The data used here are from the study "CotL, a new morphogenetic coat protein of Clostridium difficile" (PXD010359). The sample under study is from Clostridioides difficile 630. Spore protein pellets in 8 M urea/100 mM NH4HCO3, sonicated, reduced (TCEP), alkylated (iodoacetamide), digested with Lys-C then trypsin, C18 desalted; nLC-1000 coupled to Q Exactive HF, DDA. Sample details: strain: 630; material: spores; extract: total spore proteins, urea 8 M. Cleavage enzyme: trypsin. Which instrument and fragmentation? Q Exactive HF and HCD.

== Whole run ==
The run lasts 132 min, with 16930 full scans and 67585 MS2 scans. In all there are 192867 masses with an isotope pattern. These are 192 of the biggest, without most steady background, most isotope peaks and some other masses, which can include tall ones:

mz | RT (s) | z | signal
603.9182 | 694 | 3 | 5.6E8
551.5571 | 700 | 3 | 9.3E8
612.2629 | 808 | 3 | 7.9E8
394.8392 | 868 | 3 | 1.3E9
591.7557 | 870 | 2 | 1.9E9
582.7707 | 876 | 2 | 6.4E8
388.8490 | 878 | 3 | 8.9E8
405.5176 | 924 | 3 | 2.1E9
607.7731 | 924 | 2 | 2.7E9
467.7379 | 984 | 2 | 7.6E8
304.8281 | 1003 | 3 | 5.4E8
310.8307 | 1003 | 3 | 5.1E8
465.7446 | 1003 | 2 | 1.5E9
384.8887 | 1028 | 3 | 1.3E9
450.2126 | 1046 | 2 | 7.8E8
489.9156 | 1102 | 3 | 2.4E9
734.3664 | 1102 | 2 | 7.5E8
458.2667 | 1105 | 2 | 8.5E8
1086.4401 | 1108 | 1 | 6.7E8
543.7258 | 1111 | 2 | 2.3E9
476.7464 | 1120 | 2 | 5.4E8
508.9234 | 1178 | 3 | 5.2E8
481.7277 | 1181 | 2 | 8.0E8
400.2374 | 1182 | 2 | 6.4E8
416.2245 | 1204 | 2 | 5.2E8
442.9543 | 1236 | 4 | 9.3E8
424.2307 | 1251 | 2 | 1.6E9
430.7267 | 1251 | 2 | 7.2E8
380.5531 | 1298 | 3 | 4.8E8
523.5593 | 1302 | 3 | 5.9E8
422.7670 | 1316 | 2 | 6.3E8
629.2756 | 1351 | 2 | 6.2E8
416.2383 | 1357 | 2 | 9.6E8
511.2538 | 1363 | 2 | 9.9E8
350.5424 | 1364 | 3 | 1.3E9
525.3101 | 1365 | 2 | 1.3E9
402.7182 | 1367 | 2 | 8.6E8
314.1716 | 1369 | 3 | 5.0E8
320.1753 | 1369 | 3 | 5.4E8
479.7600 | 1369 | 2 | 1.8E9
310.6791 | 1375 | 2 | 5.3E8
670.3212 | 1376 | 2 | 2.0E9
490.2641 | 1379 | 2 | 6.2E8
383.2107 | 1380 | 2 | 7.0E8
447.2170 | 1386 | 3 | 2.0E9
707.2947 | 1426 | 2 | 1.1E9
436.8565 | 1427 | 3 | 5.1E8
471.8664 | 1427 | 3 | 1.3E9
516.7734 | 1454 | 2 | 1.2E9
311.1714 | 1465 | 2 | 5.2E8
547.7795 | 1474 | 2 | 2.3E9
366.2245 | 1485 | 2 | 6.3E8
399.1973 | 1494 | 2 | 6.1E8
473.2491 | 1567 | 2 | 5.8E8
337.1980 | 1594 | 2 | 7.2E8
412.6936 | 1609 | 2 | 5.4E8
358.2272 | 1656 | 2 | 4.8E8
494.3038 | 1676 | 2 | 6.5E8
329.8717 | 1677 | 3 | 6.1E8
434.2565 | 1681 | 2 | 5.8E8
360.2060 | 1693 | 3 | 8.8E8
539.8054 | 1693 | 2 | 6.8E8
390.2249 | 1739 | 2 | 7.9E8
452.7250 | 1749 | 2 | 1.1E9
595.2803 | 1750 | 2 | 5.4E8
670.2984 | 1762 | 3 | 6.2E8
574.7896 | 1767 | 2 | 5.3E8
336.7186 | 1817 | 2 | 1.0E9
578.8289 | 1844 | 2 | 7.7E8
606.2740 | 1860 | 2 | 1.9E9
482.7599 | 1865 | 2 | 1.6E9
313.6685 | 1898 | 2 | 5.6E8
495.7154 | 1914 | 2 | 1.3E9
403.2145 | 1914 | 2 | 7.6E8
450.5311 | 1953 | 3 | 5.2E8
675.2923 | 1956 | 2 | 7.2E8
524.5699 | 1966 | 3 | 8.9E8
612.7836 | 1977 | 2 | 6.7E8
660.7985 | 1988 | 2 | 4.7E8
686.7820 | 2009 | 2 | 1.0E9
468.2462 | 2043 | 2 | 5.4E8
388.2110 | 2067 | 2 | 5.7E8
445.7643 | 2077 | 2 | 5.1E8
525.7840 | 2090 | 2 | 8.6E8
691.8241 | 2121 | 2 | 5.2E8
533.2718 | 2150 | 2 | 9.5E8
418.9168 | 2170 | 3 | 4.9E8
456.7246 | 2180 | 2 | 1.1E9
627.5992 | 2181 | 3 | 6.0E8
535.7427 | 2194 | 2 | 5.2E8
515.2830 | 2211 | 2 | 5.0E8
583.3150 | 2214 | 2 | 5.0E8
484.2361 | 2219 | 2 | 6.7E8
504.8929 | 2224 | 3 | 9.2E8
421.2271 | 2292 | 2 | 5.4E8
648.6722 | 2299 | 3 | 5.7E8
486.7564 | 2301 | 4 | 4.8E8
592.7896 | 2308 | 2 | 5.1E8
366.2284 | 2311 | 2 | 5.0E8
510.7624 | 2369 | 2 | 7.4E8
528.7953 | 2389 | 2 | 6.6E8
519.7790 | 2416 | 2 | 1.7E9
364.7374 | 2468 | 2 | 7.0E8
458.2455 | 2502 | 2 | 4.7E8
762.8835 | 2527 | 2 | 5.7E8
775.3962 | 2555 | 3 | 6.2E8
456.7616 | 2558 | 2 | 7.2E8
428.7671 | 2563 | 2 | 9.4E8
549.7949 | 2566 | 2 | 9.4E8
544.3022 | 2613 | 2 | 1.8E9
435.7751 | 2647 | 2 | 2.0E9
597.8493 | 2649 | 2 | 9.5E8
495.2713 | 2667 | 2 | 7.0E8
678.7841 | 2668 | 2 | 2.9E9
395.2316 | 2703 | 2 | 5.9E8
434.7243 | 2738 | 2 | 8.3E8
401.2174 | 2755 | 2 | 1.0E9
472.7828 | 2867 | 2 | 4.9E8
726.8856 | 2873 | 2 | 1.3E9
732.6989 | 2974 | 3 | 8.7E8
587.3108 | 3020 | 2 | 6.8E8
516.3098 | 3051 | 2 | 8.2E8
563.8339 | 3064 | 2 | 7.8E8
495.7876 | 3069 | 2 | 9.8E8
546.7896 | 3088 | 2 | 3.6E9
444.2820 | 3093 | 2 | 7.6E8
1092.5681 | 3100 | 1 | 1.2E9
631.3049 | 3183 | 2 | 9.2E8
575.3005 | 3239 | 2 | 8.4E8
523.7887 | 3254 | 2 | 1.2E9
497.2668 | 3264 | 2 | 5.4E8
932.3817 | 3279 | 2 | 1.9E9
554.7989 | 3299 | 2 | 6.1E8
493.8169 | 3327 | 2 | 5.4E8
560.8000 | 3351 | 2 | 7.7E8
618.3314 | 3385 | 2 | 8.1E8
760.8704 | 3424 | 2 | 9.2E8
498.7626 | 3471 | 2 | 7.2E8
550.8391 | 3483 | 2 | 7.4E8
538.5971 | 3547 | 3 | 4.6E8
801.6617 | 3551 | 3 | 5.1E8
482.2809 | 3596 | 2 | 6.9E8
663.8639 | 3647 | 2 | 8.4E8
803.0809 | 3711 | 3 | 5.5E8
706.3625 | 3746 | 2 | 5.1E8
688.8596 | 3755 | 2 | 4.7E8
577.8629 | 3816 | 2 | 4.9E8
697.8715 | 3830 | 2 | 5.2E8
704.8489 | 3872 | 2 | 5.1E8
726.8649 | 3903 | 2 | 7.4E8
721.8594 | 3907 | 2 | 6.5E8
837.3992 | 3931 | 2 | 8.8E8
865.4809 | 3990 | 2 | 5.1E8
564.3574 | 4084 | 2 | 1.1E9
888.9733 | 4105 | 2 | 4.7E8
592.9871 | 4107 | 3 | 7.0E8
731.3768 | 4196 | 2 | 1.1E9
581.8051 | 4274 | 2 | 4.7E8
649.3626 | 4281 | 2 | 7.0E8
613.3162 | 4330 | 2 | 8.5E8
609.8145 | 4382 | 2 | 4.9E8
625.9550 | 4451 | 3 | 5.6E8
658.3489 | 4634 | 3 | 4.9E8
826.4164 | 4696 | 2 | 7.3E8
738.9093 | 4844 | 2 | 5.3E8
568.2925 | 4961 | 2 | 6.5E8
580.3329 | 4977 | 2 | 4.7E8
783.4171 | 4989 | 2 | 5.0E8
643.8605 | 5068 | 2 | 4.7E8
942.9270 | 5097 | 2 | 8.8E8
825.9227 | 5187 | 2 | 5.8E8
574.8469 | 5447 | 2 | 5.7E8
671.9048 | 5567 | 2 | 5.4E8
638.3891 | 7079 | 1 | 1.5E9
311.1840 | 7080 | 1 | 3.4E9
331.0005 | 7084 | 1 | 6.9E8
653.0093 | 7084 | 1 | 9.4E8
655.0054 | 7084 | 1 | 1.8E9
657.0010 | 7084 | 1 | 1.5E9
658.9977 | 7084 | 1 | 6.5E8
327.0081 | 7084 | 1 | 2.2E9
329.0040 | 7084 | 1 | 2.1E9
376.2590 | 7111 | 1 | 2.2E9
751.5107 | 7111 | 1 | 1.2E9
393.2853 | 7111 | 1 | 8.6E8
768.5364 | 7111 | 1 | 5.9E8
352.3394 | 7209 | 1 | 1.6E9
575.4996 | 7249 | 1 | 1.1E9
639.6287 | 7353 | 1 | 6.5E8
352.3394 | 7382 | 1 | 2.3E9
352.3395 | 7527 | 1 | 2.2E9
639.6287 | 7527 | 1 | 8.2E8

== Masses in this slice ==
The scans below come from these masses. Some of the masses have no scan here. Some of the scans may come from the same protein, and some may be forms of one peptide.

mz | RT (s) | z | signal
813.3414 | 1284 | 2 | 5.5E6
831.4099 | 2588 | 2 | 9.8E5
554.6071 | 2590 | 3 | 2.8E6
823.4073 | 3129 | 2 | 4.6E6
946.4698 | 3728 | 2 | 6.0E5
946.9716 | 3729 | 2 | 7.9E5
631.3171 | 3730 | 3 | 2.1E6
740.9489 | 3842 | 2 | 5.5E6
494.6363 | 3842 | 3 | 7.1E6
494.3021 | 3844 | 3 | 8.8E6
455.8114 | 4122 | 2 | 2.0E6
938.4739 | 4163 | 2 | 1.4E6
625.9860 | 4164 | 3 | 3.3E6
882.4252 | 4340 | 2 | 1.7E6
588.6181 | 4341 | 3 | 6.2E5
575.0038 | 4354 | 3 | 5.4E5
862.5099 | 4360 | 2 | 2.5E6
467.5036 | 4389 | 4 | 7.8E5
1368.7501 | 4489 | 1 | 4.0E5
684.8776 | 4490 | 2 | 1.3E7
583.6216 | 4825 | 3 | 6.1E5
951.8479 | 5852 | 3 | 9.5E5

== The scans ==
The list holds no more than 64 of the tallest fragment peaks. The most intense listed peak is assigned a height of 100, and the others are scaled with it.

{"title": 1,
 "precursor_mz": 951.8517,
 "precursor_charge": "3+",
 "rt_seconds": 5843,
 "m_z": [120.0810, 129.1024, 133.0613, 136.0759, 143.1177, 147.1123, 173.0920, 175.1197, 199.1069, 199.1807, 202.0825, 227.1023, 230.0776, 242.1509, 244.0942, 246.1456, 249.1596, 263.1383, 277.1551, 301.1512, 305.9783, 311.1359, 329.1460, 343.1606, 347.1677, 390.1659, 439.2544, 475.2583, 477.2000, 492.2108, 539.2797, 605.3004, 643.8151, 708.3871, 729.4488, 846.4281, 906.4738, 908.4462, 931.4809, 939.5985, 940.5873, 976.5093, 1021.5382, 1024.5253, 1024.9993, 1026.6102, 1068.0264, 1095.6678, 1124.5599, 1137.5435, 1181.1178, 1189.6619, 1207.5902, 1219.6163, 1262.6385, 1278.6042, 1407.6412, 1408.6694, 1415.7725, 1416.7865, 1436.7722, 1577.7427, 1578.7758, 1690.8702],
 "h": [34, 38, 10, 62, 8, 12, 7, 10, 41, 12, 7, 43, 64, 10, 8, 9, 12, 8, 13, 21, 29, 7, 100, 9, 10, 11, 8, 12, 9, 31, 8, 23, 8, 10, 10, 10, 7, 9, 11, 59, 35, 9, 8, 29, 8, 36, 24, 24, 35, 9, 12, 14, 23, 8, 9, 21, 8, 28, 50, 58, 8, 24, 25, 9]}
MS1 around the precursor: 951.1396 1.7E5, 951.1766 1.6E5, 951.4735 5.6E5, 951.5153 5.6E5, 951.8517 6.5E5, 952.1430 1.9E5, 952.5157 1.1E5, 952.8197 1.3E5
Fragment annotation:
* 147.11 = y1
* 729.45 = y6
* 939.60 = y8
* 1026.61 = y9
* 1189.66 = y10
* 1415.77 = y12
* 708.39 = y12²⁺
* 242.15 = b5²⁺
* 908.45 = b8
* 1021.54 = b9
* 129.10 = y1-H2O
* 1219.62 = b12-NH3
* 390.17 = int PEY
* 439.25 = int PIEV
* 477.20 = int PEYS
* 120.08 = immonium F
* 136.08 = immonium Y
* 1416.79 = y12+i
Best match: LKGSPDFYLGASVTPEYSPIEVQLLK via the M+2 peak
Match confidence: fairly confident
Source protein: Methylenetetrahydrofolate reductase (metF, Q189R6)

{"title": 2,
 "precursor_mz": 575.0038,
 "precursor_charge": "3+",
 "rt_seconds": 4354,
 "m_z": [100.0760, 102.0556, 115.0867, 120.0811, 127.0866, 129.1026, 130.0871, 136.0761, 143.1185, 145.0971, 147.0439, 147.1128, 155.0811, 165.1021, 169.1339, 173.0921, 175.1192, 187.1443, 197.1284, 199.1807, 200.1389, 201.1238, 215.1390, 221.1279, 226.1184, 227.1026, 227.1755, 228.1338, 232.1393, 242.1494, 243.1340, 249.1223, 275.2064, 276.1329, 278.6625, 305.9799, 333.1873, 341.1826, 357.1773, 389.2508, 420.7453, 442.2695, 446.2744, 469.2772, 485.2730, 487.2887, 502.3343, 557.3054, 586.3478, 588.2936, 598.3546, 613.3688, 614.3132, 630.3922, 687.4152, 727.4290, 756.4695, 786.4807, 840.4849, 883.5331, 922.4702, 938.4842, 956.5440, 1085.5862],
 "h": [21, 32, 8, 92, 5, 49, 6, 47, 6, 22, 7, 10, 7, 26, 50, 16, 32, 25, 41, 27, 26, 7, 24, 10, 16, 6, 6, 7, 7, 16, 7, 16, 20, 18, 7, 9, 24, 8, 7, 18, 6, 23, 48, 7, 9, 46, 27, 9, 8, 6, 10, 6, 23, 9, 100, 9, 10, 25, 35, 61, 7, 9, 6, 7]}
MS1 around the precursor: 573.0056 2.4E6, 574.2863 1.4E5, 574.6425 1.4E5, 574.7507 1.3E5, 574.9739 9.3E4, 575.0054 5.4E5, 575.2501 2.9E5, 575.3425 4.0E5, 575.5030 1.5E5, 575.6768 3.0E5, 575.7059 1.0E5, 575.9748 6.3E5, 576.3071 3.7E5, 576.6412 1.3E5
Fragment annotation:
* 175.12 = y1
* 232.14 = y2
* 333.19 = y3
* 446.27 = y4
* 687.42 = y6
* 786.48 = y7
* 883.53 = y8
* 442.27 = y8²⁺
* 227.18 = b2
* 598.35 = b6
* 840.48 = b8
* 420.75 = b8²⁺
* 469.28 = b9²⁺
* 557.31 = y5-NH3
* 278.66 = y5-H2O²⁺
* 169.13 = b3-H2O²⁺
* 199.18 = a2
* 242.15 = int AGL
* 357.18 = int DAGL
* 102.06 = immonium E
Best match: LLKDAGLEPVIQITGR
Match confidence: fairly confident
Source protein: Methylenetetrahydrofolate reductase (metF, Q189R6)

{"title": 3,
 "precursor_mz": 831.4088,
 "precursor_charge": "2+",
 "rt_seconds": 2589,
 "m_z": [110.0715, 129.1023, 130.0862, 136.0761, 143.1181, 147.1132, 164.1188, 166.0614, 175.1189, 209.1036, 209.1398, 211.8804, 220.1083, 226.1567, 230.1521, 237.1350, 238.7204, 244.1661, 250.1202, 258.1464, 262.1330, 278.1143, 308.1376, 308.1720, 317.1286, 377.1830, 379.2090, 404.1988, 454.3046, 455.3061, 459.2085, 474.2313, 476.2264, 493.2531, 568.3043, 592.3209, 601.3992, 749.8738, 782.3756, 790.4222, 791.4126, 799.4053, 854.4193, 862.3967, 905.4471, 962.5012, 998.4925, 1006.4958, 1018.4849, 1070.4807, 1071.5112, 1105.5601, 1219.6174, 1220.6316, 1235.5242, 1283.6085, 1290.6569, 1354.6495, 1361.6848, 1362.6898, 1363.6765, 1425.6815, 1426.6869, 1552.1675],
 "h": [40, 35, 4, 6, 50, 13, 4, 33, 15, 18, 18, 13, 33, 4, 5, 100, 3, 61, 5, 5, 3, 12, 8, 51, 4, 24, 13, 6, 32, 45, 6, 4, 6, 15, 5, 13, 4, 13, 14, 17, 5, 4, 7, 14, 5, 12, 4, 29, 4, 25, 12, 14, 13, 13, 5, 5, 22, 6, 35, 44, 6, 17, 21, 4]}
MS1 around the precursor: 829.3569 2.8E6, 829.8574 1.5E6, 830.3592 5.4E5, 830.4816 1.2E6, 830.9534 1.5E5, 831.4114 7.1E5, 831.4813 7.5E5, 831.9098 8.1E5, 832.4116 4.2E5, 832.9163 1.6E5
Fragment annotation:
* 175.12 = y1
* 854.42 = y7
* 1283.61 = y11
* 1354.65 = y12
* 1425.68 = y13
* 237.14 = b2
* 308.17 = b3
* 379.21 = b4
* 493.25 = b5
* 592.32 = b6
* 404.20 = y3-NH3
* 790.42 = y7-CH4SO
* 905.45 = y8-CH4SO
* 1006.50 = y9-CH4SO
* 1105.56 = y10-CH4SO
* 1361.68 = y13-CH4SO
* 476.23 = b5-NH3
* 209.14 = a2
* 799.41 = precursor-CH4SO²⁺
* 258.15 = int SAV
* 110.07 = immonium H
* 1362.69 = y13-CH4SO+i
* 1426.69 = y13+i
Best match: VHAANVTDFQSAVM[+15.9949]R
Match confidence: confident
Source protein: Methylenetetrahydrofolate reductase (metF, Q189R6)

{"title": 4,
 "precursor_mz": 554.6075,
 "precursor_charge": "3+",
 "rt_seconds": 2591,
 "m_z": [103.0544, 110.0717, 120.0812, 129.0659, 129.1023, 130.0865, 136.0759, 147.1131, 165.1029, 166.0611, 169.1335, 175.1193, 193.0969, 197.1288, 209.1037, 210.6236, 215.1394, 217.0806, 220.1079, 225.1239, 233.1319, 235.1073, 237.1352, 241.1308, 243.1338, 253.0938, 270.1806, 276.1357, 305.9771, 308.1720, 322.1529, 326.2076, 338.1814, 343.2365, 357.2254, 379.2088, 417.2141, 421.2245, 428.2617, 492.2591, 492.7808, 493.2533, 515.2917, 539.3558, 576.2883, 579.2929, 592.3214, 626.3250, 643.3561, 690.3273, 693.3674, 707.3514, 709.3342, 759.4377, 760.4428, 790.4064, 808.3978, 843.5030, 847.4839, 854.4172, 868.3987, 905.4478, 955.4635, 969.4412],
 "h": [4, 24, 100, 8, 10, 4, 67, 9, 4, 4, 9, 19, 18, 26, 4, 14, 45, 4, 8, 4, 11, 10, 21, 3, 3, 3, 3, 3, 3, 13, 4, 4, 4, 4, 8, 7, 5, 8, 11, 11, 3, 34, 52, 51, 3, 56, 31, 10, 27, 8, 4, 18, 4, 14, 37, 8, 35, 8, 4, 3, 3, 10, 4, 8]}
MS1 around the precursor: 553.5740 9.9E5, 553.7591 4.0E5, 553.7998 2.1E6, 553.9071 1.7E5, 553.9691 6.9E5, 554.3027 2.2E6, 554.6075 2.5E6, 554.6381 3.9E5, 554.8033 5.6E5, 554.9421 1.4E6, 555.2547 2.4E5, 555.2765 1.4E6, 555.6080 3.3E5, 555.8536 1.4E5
Same neutral mass as scan 3, at another charge and at about the same time. The peaks in common include that scan's b2, b3, b4, b5, b6, y1 and y7.
Fragment annotation:
* 175.12 = y1
* 322.15 = y2
* 421.22 = y3
* 492.26 = y4
* 579.29 = y5
* 707.35 = y6
* 854.42 = y7
* 969.44 = y8
* 237.14 = b2
* 308.17 = b3
* 379.21 = b4
* 493.25 = b5
* 592.32 = b6
* 693.37 = b7
* 808.40 = b8
* 955.46 = b9
* 357.23 = y3-CH4SO
* 428.26 = y4-CH4SO
* 515.29 = y5-CH4SO
* 643.36 = y6-CH4SO
* 690.33 = y6-NH3
* 905.45 = y8-CH4SO
* 338.18 = b7-H2O²⁺
* 209.10 = int HA
* 217.08 = int TD
* 276.14 = int FQ
* 110.07 = immonium H
* 120.08 = immonium F
Best match: VHAANVTDFQSAVM[+15.9949]R
Match confidence: confident
Source protein: Methylenetetrahydrofolate reductase (metF, Q189R6)

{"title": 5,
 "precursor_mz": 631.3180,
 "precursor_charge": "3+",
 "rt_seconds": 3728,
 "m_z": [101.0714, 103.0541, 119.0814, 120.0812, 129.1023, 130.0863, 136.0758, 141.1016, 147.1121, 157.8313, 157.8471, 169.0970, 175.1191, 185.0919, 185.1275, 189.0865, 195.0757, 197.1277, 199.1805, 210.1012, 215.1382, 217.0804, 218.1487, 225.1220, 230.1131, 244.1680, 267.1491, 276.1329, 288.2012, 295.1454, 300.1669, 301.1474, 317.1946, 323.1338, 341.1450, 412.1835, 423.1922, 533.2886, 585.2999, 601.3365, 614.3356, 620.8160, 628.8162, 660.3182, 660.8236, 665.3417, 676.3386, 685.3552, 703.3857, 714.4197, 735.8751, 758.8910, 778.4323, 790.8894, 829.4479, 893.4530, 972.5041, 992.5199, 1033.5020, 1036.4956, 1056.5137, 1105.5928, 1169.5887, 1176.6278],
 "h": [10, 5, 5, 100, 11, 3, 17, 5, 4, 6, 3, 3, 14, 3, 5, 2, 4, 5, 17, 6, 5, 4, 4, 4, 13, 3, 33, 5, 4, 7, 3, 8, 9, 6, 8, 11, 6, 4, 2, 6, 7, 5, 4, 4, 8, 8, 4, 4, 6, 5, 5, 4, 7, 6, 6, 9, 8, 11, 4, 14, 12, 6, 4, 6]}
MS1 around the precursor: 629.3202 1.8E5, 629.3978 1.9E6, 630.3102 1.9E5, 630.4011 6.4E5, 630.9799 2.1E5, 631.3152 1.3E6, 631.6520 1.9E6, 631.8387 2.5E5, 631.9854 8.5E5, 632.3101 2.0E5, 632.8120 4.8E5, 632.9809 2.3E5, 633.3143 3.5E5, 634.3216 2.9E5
Fragment annotation:
* 147.11 = y1
* 665.34 = y5
* 778.43 = y6
* 893.45 = y7
* 1056.51 = y8
* 1169.59 = y9
* 585.30 = y9²⁺
* 620.82 = y10²⁺
* 295.15 = b2
* 129.10 = y1-H2O
* 130.09 = y1-NH3
* 533.29 = y4-H2O
* 829.45 = y7-CH4SO
* 992.52 = y8-CH4SO
* 1105.59 = y9-CH4SO
* 676.34 = y11-NH3²⁺
* 790.89 = y13-NH3²⁺
* 267.15 = a2
* 185.13 = int AL
* 230.11 = int QT
* 276.13 = int FQ
* 101.07 = immonium Q
* 120.08 = immonium F
* 136.08 = immonium Y
Best match: FFQTQALYDINTM[+15.9949]RK
Match confidence: confident
Source protein: Methylenetetrahydrofolate reductase (metF, Q189R6)

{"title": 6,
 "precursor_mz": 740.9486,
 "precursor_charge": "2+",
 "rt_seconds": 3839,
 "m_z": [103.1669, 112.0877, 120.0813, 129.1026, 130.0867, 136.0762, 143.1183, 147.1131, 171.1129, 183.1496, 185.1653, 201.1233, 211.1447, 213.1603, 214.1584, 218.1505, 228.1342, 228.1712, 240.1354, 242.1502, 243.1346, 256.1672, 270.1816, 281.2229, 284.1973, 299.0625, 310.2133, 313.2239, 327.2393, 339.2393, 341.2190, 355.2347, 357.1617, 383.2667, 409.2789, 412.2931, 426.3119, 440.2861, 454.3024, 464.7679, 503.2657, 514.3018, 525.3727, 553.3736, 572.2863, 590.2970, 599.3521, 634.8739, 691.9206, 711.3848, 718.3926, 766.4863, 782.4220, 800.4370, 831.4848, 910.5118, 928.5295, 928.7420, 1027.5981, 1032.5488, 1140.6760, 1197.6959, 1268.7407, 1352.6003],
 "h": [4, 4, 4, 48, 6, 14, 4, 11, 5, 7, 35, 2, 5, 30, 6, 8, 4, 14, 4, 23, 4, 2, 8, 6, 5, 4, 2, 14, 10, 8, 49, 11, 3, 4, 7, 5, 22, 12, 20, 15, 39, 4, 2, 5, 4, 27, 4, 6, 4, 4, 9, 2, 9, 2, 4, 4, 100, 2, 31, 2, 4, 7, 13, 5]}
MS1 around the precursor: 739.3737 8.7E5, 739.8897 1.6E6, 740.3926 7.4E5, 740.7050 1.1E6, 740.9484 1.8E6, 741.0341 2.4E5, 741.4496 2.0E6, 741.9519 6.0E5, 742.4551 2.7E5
Fragment annotation:
* 147.11 = y1
* 218.15 = y2
* 503.27 = y5
* 590.30 = y6
* 718.39 = y7
* 831.48 = y8
* 928.53 = y9
* 464.77 = y9²⁺
* 1027.60 = y10
* 514.30 = y10²⁺
* 1140.68 = y11
* 1197.70 = y12
* 599.35 = y12²⁺
* 1268.74 = y13
* 634.87 = y13²⁺
* 213.16 = b2
* 284.20 = b3
* 341.22 = b4
* 454.30 = b5
* 553.37 = b6
* 129.10 = y1-H2O
* 130.09 = y1-NH3
* 201.12 = y2-NH3
* 572.29 = y6-H2O
* 910.51 = y9-H2O
* 185.17 = a2
* 313.22 = a4
* 525.37 = a6
* 143.12 = int GI-CO
* 171.11 = int GI
* 183.15 = int PL-CO
* 211.14 = int PL
* 242.15 = int LAG
* 270.18 = int GIV
* 310.21 = int IVP
* 339.24 = int PLK
* 355.23 = int LAGI
* 357.16 = int PGMA
Best match: VLAGIVPLKSPGMAK
Match confidence: confident
Source protein: Methylenetetrahydrofolate reductase (metF, Q189R6)

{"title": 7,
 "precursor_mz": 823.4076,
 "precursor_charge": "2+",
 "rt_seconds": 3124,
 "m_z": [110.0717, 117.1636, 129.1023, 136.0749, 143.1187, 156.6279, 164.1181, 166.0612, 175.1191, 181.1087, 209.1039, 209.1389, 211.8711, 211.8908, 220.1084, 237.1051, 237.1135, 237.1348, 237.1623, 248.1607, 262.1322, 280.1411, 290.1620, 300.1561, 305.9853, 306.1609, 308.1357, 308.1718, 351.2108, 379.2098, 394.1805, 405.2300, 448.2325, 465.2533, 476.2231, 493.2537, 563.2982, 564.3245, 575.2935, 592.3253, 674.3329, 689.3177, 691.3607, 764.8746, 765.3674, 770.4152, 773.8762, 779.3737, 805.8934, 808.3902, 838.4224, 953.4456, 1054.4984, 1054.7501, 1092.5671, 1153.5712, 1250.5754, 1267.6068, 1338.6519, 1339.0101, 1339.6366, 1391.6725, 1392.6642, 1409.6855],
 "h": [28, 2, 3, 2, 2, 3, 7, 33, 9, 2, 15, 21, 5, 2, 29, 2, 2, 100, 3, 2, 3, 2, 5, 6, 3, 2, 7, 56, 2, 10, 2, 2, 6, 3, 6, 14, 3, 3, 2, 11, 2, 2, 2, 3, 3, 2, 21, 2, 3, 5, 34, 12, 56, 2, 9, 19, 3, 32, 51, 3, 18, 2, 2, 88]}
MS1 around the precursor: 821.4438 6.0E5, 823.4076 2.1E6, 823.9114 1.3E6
Against scan 4, this peptide measures about 16.00 Da lighter. Recurring here: scan 4's b2, b3, b4, b5, b6, b8 and y1. Shifted by that mass: scan 4's y2 to 306.16, y3 to 405.23, y5 to 563.30, y6 to 691.36, y7 to 838.42.
Fragment annotation:
* 175.12 = y1
* 306.16 = y2
* 405.23 = y3
* 563.30 = y5
* 691.36 = y6
* 838.42 = y7
* 953.45 = y8
* 1054.50 = y9
* 1153.57 = y10
* 1267.61 = y11
* 1338.65 = y12
* 1409.69 = y13
* 773.88 = y14²⁺
* 237.13 = b2
* 308.17 = b3
* 379.21 = b4
* 493.25 = b5
* 592.33 = b6
* 808.39 = b8
* 674.33 = y6-NH3
* 1250.58 = y11-NH3
* 1391.67 = y13-H2O
* 1392.66 = y13-NH3
* 764.87 = y14-H2O²⁺
* 765.37 = y14-NH3²⁺
* 290.16 = b3-H2O
* 476.22 = b5-NH3
* 575.29 = b6-NH3
* 209.14 = a2
* 564.32 = a6
* 181.11 = int HA-CO
* 209.10 = int HA
* 280.14 = int HAA
* 394.18 = int HAAN
* 110.07 = immonium H
Best match: VHAANVTDFQSAVMR
Match confidence: confident
Source protein: Methylenetetrahydrofolate reductase (metF, Q189R6)

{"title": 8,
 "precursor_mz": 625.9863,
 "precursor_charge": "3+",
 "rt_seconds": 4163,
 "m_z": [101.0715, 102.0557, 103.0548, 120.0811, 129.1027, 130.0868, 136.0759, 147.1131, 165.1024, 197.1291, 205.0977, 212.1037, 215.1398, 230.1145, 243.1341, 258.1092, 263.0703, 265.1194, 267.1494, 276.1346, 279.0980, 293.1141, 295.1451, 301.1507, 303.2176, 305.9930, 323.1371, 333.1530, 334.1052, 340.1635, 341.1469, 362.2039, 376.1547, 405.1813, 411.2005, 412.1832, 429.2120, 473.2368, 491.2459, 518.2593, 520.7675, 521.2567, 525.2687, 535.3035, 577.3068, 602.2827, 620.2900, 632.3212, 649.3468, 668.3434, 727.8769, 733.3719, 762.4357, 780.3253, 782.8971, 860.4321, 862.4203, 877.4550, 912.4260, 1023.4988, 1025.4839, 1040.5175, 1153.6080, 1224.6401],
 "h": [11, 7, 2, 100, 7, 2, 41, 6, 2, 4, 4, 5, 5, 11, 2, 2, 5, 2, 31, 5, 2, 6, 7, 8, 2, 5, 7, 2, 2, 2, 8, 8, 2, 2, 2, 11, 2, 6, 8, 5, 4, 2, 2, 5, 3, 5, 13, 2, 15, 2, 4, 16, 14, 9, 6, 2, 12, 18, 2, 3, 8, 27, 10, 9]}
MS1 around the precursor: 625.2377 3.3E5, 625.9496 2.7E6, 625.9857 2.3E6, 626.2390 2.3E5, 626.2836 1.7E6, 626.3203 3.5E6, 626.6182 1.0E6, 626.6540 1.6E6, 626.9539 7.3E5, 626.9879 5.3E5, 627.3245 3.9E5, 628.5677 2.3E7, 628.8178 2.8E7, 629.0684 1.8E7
Relative to scan 5, the neutral mass is about 16.00 Da lighter. Recurring here: that scan's b2 and y1. Moved by the same mass: scan 5's y5 to 649.35, y6 to 762.44, y7 to 877.46, y8 to 1040.52, y9 to 1153.61.
Fragment annotation:
* 147.11 = y1
* 303.22 = y2
* 535.30 = y4
* 649.35 = y5
* 762.44 = y6
* 877.46 = y7
* 1040.52 = y8
* 520.77 = y8²⁺
* 1153.61 = y9
* 577.31 = y9²⁺
* 1224.64 = y10
* 295.15 = b2
* 129.10 = y1-H2O
* 130.09 = y1-NH3
* 632.32 = y5-NH3
* 860.43 = y7-NH3
* 1023.50 = y8-NH3
* 668.34 = y11-NH3²⁺
* 782.90 = y13-NH3²⁺
* 267.15 = a2
* 212.10 = int QT-H2O
* 230.11 = int QT
* 276.13 = int FQ
* 279.10 = int YD
* 301.15 = int TQA
* 429.21 = int QTQA
* 101.07 = immonium Q
* 120.08 = immonium F
* 136.08 = immonium Y
Best match: FFQTQALYDINTMRK
Match confidence: confident
Source protein: Methylenetetrahydrofolate reductase (metF, Q189R6)
Likely interfering peptide: FGEALM[+15.9949]DAYELEESQK, 3+, precursor 625.95. Ions: b2 205.10, y3 362.20, b4 405.18, y4 491.25, b5 518.26, y5 620.29, y6 733.37, b7 780.33, y7 862.42, y8 1025.48

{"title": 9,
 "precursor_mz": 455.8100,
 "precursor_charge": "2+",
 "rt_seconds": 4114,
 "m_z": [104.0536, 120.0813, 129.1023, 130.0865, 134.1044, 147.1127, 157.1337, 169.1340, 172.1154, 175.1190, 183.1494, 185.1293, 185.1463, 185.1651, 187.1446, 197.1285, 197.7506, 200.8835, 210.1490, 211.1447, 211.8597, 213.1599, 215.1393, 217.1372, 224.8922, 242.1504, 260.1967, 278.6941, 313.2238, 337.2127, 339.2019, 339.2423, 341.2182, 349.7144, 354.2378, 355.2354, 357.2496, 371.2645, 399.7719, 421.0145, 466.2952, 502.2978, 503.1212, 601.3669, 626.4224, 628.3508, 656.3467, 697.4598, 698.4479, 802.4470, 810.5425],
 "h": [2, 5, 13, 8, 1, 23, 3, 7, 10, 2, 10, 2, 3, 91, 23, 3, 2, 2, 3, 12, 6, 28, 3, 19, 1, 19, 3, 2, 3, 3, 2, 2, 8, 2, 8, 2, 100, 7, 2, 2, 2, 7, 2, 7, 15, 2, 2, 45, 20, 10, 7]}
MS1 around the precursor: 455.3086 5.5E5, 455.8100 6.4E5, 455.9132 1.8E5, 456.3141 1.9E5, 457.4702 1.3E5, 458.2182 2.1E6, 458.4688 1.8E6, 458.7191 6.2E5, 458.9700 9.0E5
Fragment annotation:
* 147.11 = y1
* 260.20 = y2
* 357.25 = y3
* 626.42 = y6
* 697.46 = y7
* 810.54 = y8
* 213.16 = b2
* 341.22 = b4
* 129.10 = y1-H2O
* 130.09 = y1-NH3
* 185.17 = a2
* 313.22 = a4
* 157.13 = int LA-CO
* 169.13 = int VP-CO
* 183.15 = int PL-CO
* 185.13 = int LA
* 197.13 = int VP
* 211.14 = int PL
* 242.15 = int LAG
* 355.24 = int LAGI
Best match: VLAGIVPLK via the M+1 peak
Match confidence: confident
Source protein: Methylenetetrahydrofolate reductase (metF, Q189R6)

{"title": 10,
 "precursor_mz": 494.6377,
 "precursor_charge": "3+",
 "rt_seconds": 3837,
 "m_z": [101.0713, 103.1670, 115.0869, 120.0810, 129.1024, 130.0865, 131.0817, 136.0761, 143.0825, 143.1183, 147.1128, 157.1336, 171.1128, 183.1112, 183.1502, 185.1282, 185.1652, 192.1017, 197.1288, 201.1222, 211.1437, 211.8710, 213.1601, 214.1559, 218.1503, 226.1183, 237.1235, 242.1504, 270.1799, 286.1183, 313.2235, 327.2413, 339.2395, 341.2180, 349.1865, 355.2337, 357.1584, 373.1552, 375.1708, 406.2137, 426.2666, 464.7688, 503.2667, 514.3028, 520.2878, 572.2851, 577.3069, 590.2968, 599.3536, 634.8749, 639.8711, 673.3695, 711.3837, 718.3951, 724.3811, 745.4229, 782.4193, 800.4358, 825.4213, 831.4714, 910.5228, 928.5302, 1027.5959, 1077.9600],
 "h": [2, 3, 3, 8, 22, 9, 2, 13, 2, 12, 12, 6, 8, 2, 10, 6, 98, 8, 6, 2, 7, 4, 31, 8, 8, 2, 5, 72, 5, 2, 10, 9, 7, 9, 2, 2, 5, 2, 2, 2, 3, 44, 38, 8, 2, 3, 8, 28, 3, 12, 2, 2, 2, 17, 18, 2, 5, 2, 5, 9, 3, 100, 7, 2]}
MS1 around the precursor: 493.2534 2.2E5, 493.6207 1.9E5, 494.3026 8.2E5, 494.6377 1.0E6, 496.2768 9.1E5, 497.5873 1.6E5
Fragment annotation:
* 147.11 = y1
* 218.15 = y2
* 349.19 = y3
* 406.21 = y4
* 503.27 = y5
* 590.30 = y6
* 718.40 = y7
* 831.47 = y8
* 928.53 = y9
* 464.77 = y9²⁺
* 1027.60 = y10
* 514.30 = y10²⁺
* 599.35 = y12²⁺
* 634.87 = y13²⁺
* 213.16 = b2
* 341.22 = b4
* 129.10 = y1-H2O
* 130.09 = y1-NH3
* 201.12 = y2-NH3
* 572.29 = y6-H2O
* 910.52 = y9-H2O
* 185.17 = a2
* 313.22 = a4
* 143.12 = int GI-CO
* 157.13 = int LA-CO
* 171.11 = int GI
* 183.15 = int PL-CO
* 185.13 = int LA
* 197.13 = int VP
* 211.14 = int PL
* 242.15 = int LAG
* 270.18 = int GIV
* 339.24 = int PLK
* 355.23 = int LAGI
* 357.16 = int PGMA
* 373.16 = int SPGM
Best match: VLAGIVPLKSPGMAK via the M+1 peak
Match confidence: confident
Source protein: Methylenetetrahydrofolate reductase (metF, Q189R6)

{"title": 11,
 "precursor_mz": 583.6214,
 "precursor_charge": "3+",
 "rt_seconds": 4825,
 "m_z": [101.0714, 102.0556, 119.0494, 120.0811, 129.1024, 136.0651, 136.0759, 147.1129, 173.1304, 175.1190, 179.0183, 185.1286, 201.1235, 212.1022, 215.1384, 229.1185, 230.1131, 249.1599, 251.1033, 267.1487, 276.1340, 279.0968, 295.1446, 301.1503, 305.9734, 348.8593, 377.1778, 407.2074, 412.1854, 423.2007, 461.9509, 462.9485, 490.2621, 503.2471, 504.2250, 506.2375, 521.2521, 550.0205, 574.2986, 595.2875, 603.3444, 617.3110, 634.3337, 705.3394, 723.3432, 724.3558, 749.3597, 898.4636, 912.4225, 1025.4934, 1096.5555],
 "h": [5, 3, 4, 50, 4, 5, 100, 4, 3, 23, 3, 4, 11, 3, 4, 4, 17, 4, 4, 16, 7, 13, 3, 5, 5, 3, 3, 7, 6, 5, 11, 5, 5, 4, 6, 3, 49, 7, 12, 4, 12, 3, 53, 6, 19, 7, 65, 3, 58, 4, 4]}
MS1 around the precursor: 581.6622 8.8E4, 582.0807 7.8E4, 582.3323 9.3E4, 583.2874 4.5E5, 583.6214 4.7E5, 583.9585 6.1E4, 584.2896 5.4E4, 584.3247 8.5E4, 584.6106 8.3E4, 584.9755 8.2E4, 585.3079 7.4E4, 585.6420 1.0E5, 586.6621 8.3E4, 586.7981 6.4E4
Fragment annotation:
* 175.12 = y1
* 407.21 = y3
* 521.25 = y4
* 634.33 = y5
* 749.36 = y6
* 912.42 = y7
* 1025.49 = y8
* 1096.56 = y9
* 295.14 = b2
* 423.20 = b3
* 723.34 = b6
* 503.25 = y4-H2O
* 504.23 = y4-NH3
* 617.31 = y5-NH3
* 506.24 = b4-H2O
* 705.34 = b6-H2O
* 267.15 = a2
* 185.13 = int AL
* 201.12 = int DI-CO
* 212.10 = int QT-H2O
* 229.12 = int DI
* 230.11 = int QT
* 251.10 = int YD-CO
* 276.13 = int FQ
* 279.10 = int YD
* 301.15 = int TQA
* 101.07 = immonium Q
* 120.08 = immonium F
* 136.08 = immonium Y
Best match: FFQTQALYDINTMR via the M+1 peak
Match confidence: confident
Source protein: Methylenetetrahydrofolate reductase (metF, Q189R6)

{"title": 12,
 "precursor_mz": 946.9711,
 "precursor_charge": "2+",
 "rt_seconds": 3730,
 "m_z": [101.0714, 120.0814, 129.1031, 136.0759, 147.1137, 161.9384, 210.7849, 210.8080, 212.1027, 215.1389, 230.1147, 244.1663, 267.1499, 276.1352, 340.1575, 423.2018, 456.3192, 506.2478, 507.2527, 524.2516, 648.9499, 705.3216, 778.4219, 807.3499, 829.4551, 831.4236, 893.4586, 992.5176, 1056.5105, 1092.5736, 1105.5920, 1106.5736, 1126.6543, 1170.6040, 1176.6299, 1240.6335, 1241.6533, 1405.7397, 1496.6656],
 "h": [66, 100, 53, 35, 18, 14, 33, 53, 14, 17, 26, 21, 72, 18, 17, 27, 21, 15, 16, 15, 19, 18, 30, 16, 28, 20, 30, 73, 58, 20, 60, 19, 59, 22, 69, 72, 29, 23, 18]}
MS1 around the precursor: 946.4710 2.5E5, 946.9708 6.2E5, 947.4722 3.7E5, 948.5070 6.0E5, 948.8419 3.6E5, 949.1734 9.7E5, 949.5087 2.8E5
Fragment annotation:
* 147.11 = y1
* 778.42 = y6
* 893.46 = y7
* 1056.51 = y8
* 1240.63 = y10
* 423.20 = b3
* 524.25 = b4
* 129.10 = y1-H2O
* 829.46 = y7-CH4SO
* 992.52 = y8-CH4SO
* 1105.59 = y9-CH4SO
* 1176.63 = y10-CH4SO
* 1405.74 = y12-CH4SO
* 267.15 = a2
* 101.07 = immonium Q
* 120.08 = immonium F
* 136.08 = immonium Y
Best match: FFQTQALYDINTM[+15.9949]RK via the M+1 peak
Match confidence: confident
Source protein: Methylenetetrahydrofolate reductase (metF, Q189R6)

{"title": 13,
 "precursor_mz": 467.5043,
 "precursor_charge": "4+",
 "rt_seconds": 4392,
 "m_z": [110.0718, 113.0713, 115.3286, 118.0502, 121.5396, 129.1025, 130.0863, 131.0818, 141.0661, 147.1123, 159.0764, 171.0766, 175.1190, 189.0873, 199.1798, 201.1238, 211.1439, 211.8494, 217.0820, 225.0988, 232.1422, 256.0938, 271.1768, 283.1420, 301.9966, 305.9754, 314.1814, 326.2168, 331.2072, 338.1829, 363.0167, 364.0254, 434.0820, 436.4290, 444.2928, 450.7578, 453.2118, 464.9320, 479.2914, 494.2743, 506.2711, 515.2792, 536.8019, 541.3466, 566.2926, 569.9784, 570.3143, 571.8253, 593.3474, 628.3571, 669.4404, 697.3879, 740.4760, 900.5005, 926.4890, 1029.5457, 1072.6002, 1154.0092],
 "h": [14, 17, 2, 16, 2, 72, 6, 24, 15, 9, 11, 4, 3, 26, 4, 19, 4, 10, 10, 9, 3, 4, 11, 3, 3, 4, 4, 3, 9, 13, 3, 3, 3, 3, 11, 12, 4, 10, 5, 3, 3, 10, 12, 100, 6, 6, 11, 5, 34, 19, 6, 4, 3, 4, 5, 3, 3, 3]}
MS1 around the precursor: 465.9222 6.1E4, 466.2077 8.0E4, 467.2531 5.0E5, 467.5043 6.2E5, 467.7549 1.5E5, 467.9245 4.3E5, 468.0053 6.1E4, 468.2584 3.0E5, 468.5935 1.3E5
Fragment annotation:
* 175.12 = y1
* 232.14 = y2
* 331.21 = y3
* 444.29 = y4
* 541.35 = y5
* 271.18 = y5²⁺
* 669.44 = y6
* 740.48 = y7
* 900.50 = y8
* 450.76 = y8²⁺
* 1029.55 = y9
* 515.28 = y9²⁺
* 571.83 = y10²⁺
* 628.36 = y11²⁺
* 464.93 = y12³⁺
* 569.98 = y15³⁺
* 159.08 = b2
* 314.18 = y3-NH3
* 506.27 = y9-H2O²⁺
* 141.07 = b2-H2O
* 256.09 = b3-H2O
* 131.08 = a2
* 189.09 = int TD-CO
* 201.12 = int LS
* 211.14 = int PL
* 217.08 = int TD
* 225.10 = int SH
* 338.18 = int LSH
* 453.21 = int DLSH
* 110.07 = immonium H
* 570.31 = y15³⁺+i
Best match: GTDLSHLIEC[+57.0215]AKPLVGR via the M+1 peak
Match confidence: confident
Source protein: Methylenetetrahydrofolate reductase (metF, Q189R6)

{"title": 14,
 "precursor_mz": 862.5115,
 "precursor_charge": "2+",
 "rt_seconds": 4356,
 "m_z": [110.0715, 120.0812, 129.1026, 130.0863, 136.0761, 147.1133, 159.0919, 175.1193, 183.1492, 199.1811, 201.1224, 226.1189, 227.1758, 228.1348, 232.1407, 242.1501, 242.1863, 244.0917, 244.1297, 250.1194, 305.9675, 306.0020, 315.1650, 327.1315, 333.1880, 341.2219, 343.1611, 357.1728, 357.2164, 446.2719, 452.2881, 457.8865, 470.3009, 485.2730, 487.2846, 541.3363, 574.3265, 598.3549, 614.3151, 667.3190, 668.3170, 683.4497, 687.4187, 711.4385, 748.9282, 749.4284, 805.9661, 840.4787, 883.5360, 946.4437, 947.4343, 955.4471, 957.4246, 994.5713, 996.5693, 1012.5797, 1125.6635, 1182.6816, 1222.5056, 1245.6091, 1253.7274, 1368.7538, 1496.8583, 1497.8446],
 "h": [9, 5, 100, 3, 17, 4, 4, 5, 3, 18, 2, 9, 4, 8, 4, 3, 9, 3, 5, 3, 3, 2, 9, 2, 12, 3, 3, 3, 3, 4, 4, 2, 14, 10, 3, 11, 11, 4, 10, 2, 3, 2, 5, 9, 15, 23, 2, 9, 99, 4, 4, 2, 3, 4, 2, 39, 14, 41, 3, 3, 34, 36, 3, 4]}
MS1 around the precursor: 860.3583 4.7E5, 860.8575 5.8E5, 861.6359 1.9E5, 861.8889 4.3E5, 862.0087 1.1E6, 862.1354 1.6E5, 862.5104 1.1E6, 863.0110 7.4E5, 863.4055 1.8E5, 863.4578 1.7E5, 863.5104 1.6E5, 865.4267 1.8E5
Fragment annotation:
* 175.12 = y1
* 232.14 = y2
* 333.19 = y3
* 446.27 = y4
* 574.33 = y5
* 687.42 = y6
* 883.54 = y8
* 1012.58 = y9
* 1125.66 = y10
* 1182.68 = y11
* 1253.73 = y12
* 1368.75 = y13
* 1496.86 = y14
* 748.93 = y14²⁺
* 227.18 = b2
* 470.30 = b4
* 541.34 = b5
* 598.35 = b6
* 711.44 = b7
* 840.48 = b8
* 994.57 = y9-H2O
* 452.29 = b4-H2O
* 199.18 = a2
* 683.45 = a7
* 242.15 = int IQ
* 242.19 = int LK
* 244.09 = int DAG
* 244.13 = int KD
* 315.17 = int KDA
* 357.22 = int LKD
* 749.43 = y14²⁺+i
Best match: LLKDAGLEPVIQITGR via the M+1 peak
Match confidence: confident
Source protein: Methylenetetrahydrofolate reductase (metF, Q189R6)

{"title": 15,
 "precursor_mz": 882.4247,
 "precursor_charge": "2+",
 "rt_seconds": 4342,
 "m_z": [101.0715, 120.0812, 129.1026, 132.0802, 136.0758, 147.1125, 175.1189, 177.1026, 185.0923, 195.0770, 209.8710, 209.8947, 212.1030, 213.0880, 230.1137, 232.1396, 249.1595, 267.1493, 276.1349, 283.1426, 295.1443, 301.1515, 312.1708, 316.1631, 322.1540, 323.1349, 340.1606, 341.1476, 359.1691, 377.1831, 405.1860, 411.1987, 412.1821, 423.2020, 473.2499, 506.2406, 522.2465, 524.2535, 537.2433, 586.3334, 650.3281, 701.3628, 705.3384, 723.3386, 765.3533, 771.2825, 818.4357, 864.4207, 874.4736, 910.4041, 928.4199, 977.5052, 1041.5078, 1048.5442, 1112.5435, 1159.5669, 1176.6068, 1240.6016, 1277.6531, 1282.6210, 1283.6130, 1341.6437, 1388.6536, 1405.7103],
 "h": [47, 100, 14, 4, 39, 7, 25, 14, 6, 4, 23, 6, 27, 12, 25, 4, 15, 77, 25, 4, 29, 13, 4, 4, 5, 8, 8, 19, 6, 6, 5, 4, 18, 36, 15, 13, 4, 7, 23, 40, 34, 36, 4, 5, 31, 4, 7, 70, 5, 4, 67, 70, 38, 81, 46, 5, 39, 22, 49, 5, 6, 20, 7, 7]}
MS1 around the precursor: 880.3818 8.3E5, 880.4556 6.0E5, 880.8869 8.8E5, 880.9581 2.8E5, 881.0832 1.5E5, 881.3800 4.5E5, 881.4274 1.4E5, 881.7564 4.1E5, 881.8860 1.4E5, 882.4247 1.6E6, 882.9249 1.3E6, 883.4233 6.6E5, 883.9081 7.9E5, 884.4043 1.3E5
Against scan 5, this peptide measures about 128.10 Da lighter. The peaks in common include scan 5's b2. Moved by the same mass: that scan's y5 to 537.24 (y4 here), y6 to 650.33 (y5 here), y7 to 765.35 (y6 here), y8 to 928.42 (y7 here), y9 to 1041.51 (y8 here).
Fragment annotation:
* 175.12 = y1
* 322.15 = y2
* 537.24 = y4
* 650.33 = y5
* 765.35 = y6
* 928.42 = y7
* 1041.51 = y8
* 1112.54 = y9
* 1240.60 = y10
* 295.14 = b2
* 423.20 = b3
* 524.25 = b4
* 723.34 = b6
* 1341.64 = b11
* 473.25 = y4-CH4SO
* 586.33 = y5-CH4SO
* 864.42 = y7-CH4SO
* 910.40 = y7-H2O
* 977.51 = y8-CH4SO
* 1048.54 = y9-CH4SO
* 1176.61 = y10-CH4SO
* 1277.65 = y11-CH4SO
* 1405.71 = y12-CH4SO
* 405.19 = b3-H2O
* 506.24 = b4-H2O
* 705.34 = b6-H2O
* 267.15 = a2
* 212.10 = int QT-H2O
* 230.11 = int QT
* 276.13 = int FQ
* 301.15 = int TQA
* 359.17 = int FQT-H2O
* 377.18 = int FQT
* 101.07 = immonium Q
* 120.08 = immonium F
* 136.08 = immonium Y
Best match: FFQTQALYDINTM[+15.9949]R
Match confidence: confident
Source protein: Methylenetetrahydrofolate reductase (metF, Q189R6)

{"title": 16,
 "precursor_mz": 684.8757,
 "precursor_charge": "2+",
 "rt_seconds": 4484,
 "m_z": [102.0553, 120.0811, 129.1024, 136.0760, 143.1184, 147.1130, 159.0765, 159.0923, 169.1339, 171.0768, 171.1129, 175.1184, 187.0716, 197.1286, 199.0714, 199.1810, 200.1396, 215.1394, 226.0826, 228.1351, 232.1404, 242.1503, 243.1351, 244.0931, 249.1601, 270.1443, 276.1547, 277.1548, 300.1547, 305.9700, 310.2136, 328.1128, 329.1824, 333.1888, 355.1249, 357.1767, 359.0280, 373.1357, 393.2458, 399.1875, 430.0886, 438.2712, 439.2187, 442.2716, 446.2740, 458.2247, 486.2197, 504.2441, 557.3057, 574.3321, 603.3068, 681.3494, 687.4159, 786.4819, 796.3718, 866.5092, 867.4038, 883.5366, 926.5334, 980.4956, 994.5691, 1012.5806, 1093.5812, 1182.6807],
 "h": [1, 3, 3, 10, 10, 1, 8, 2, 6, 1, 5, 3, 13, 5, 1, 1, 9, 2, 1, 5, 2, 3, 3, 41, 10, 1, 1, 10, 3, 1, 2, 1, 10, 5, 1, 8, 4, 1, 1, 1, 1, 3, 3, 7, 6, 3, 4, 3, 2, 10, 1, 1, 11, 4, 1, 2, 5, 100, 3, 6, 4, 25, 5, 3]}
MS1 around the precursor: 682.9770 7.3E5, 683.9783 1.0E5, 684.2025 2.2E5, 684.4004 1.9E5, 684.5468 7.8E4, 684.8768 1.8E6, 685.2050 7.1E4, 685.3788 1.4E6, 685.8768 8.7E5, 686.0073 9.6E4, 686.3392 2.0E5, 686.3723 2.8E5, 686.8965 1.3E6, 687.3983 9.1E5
Compared with scan 2, the neutral mass is about 354.25 Da lighter. Recurring here: scan 2's y1, y2, y3, y4, y6, y7, y8 and y8²⁺. Moved by the same mass: scan 2's b8 to 486.22 (b5 here).
Fragment annotation:
* 175.12 = y1
* 232.14 = y2
* 333.19 = y3
* 446.27 = y4
* 574.33 = y5
* 687.42 = y6
* 786.48 = y7
* 883.54 = y8
* 442.27 = y8²⁺
* 1012.58 = y9
* 1182.68 = y11
* 187.07 = b2
* 244.09 = b3
* 357.18 = b4
* 486.22 = b5
* 557.31 = y5-NH3
* 866.51 = y8-NH3
* 994.57 = y9-H2O
* 226.08 = b3-H2O
* 159.08 = a2
* 329.18 = a4
* 458.22 = a5
* 143.12 = int GL-CO
* 169.13 = int PV-CO
* 171.11 = int GL
* 197.13 = int PV
* 215.14 = int IT
* 242.15 = int IQ
* 243.14 = int LE
* 300.15 = int GLE
* 310.21 = int PVI
* 438.27 = int PVIQ
* 102.06 = immonium E
Best match: DAGLEPVIQITGR
Match confidence: confident
Source protein: Methylenetetrahydrofolate reductase (metF, Q189R6)
Likely interfering peptide: IYILADEIYEK, 2+, precursor 685.37. Ions: y1 147.11, y2 276.15, b2 277.15, y3 439.22, y5 681.35, y6 796.37, y8 980.50, y9 1093.58

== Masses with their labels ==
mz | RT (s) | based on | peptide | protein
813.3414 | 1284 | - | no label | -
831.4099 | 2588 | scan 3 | VHAANVTDFQSAVM[+15.9949]R | metF
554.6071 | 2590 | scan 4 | VHAANVTDFQSAVM[+15.9949]R | metF
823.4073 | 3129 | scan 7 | VHAANVTDFQSAVMR | metF
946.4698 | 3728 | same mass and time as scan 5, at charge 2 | FFQTQALYDINTM[+15.9949]RK | metF
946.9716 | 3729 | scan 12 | FFQTQALYDINTM[+15.9949]RK via the M+1 peak | metF
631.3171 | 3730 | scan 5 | FFQTQALYDINTM[+15.9949]RK | metF
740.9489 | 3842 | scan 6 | VLAGIVPLKSPGMAK | metF
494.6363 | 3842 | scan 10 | VLAGIVPLKSPGMAK via the M+1 peak | metF
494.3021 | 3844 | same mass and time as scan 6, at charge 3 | VLAGIVPLKSPGMAK | metF
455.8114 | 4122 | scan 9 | VLAGIVPLK via the M+1 peak | metF
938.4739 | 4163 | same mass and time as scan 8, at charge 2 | FFQTQALYDINTMRK | metF
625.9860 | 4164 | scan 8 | FFQTQALYDINTMRK | metF
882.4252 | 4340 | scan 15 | FFQTQALYDINTM[+15.9949]R | metF
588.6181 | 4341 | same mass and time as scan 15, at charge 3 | FFQTQALYDINTM[+15.9949]R | metF
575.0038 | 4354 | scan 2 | LLKDAGLEPVIQITGR | metF
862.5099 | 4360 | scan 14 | LLKDAGLEPVIQITGR via the M+1 peak | metF
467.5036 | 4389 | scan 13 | GTDLSHLIEC[+57.0215]AKPLVGR via the M+1 peak | metF
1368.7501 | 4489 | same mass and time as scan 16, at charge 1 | DAGLEPVIQITGR | metF
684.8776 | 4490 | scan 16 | DAGLEPVIQITGR | metF
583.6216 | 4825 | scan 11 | FFQTQALYDINTMR via the M+1 peak | metF
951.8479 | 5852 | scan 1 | LKGSPDFYLGASVTPEYSPIEVQLLK via the M+2 peak | metF

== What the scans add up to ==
- Scans 1, 2, 3, 4, 5, 6, 7, 8, 9, 10, 11, 12, 13, 14, 15 and 16: 9 peptides of Methylenetetrahydrofolate reductase (metF, Q189R6). These scans cover residues 24-55, 64-79, 146-171, 182-196 and 208-222 of its 293 residues.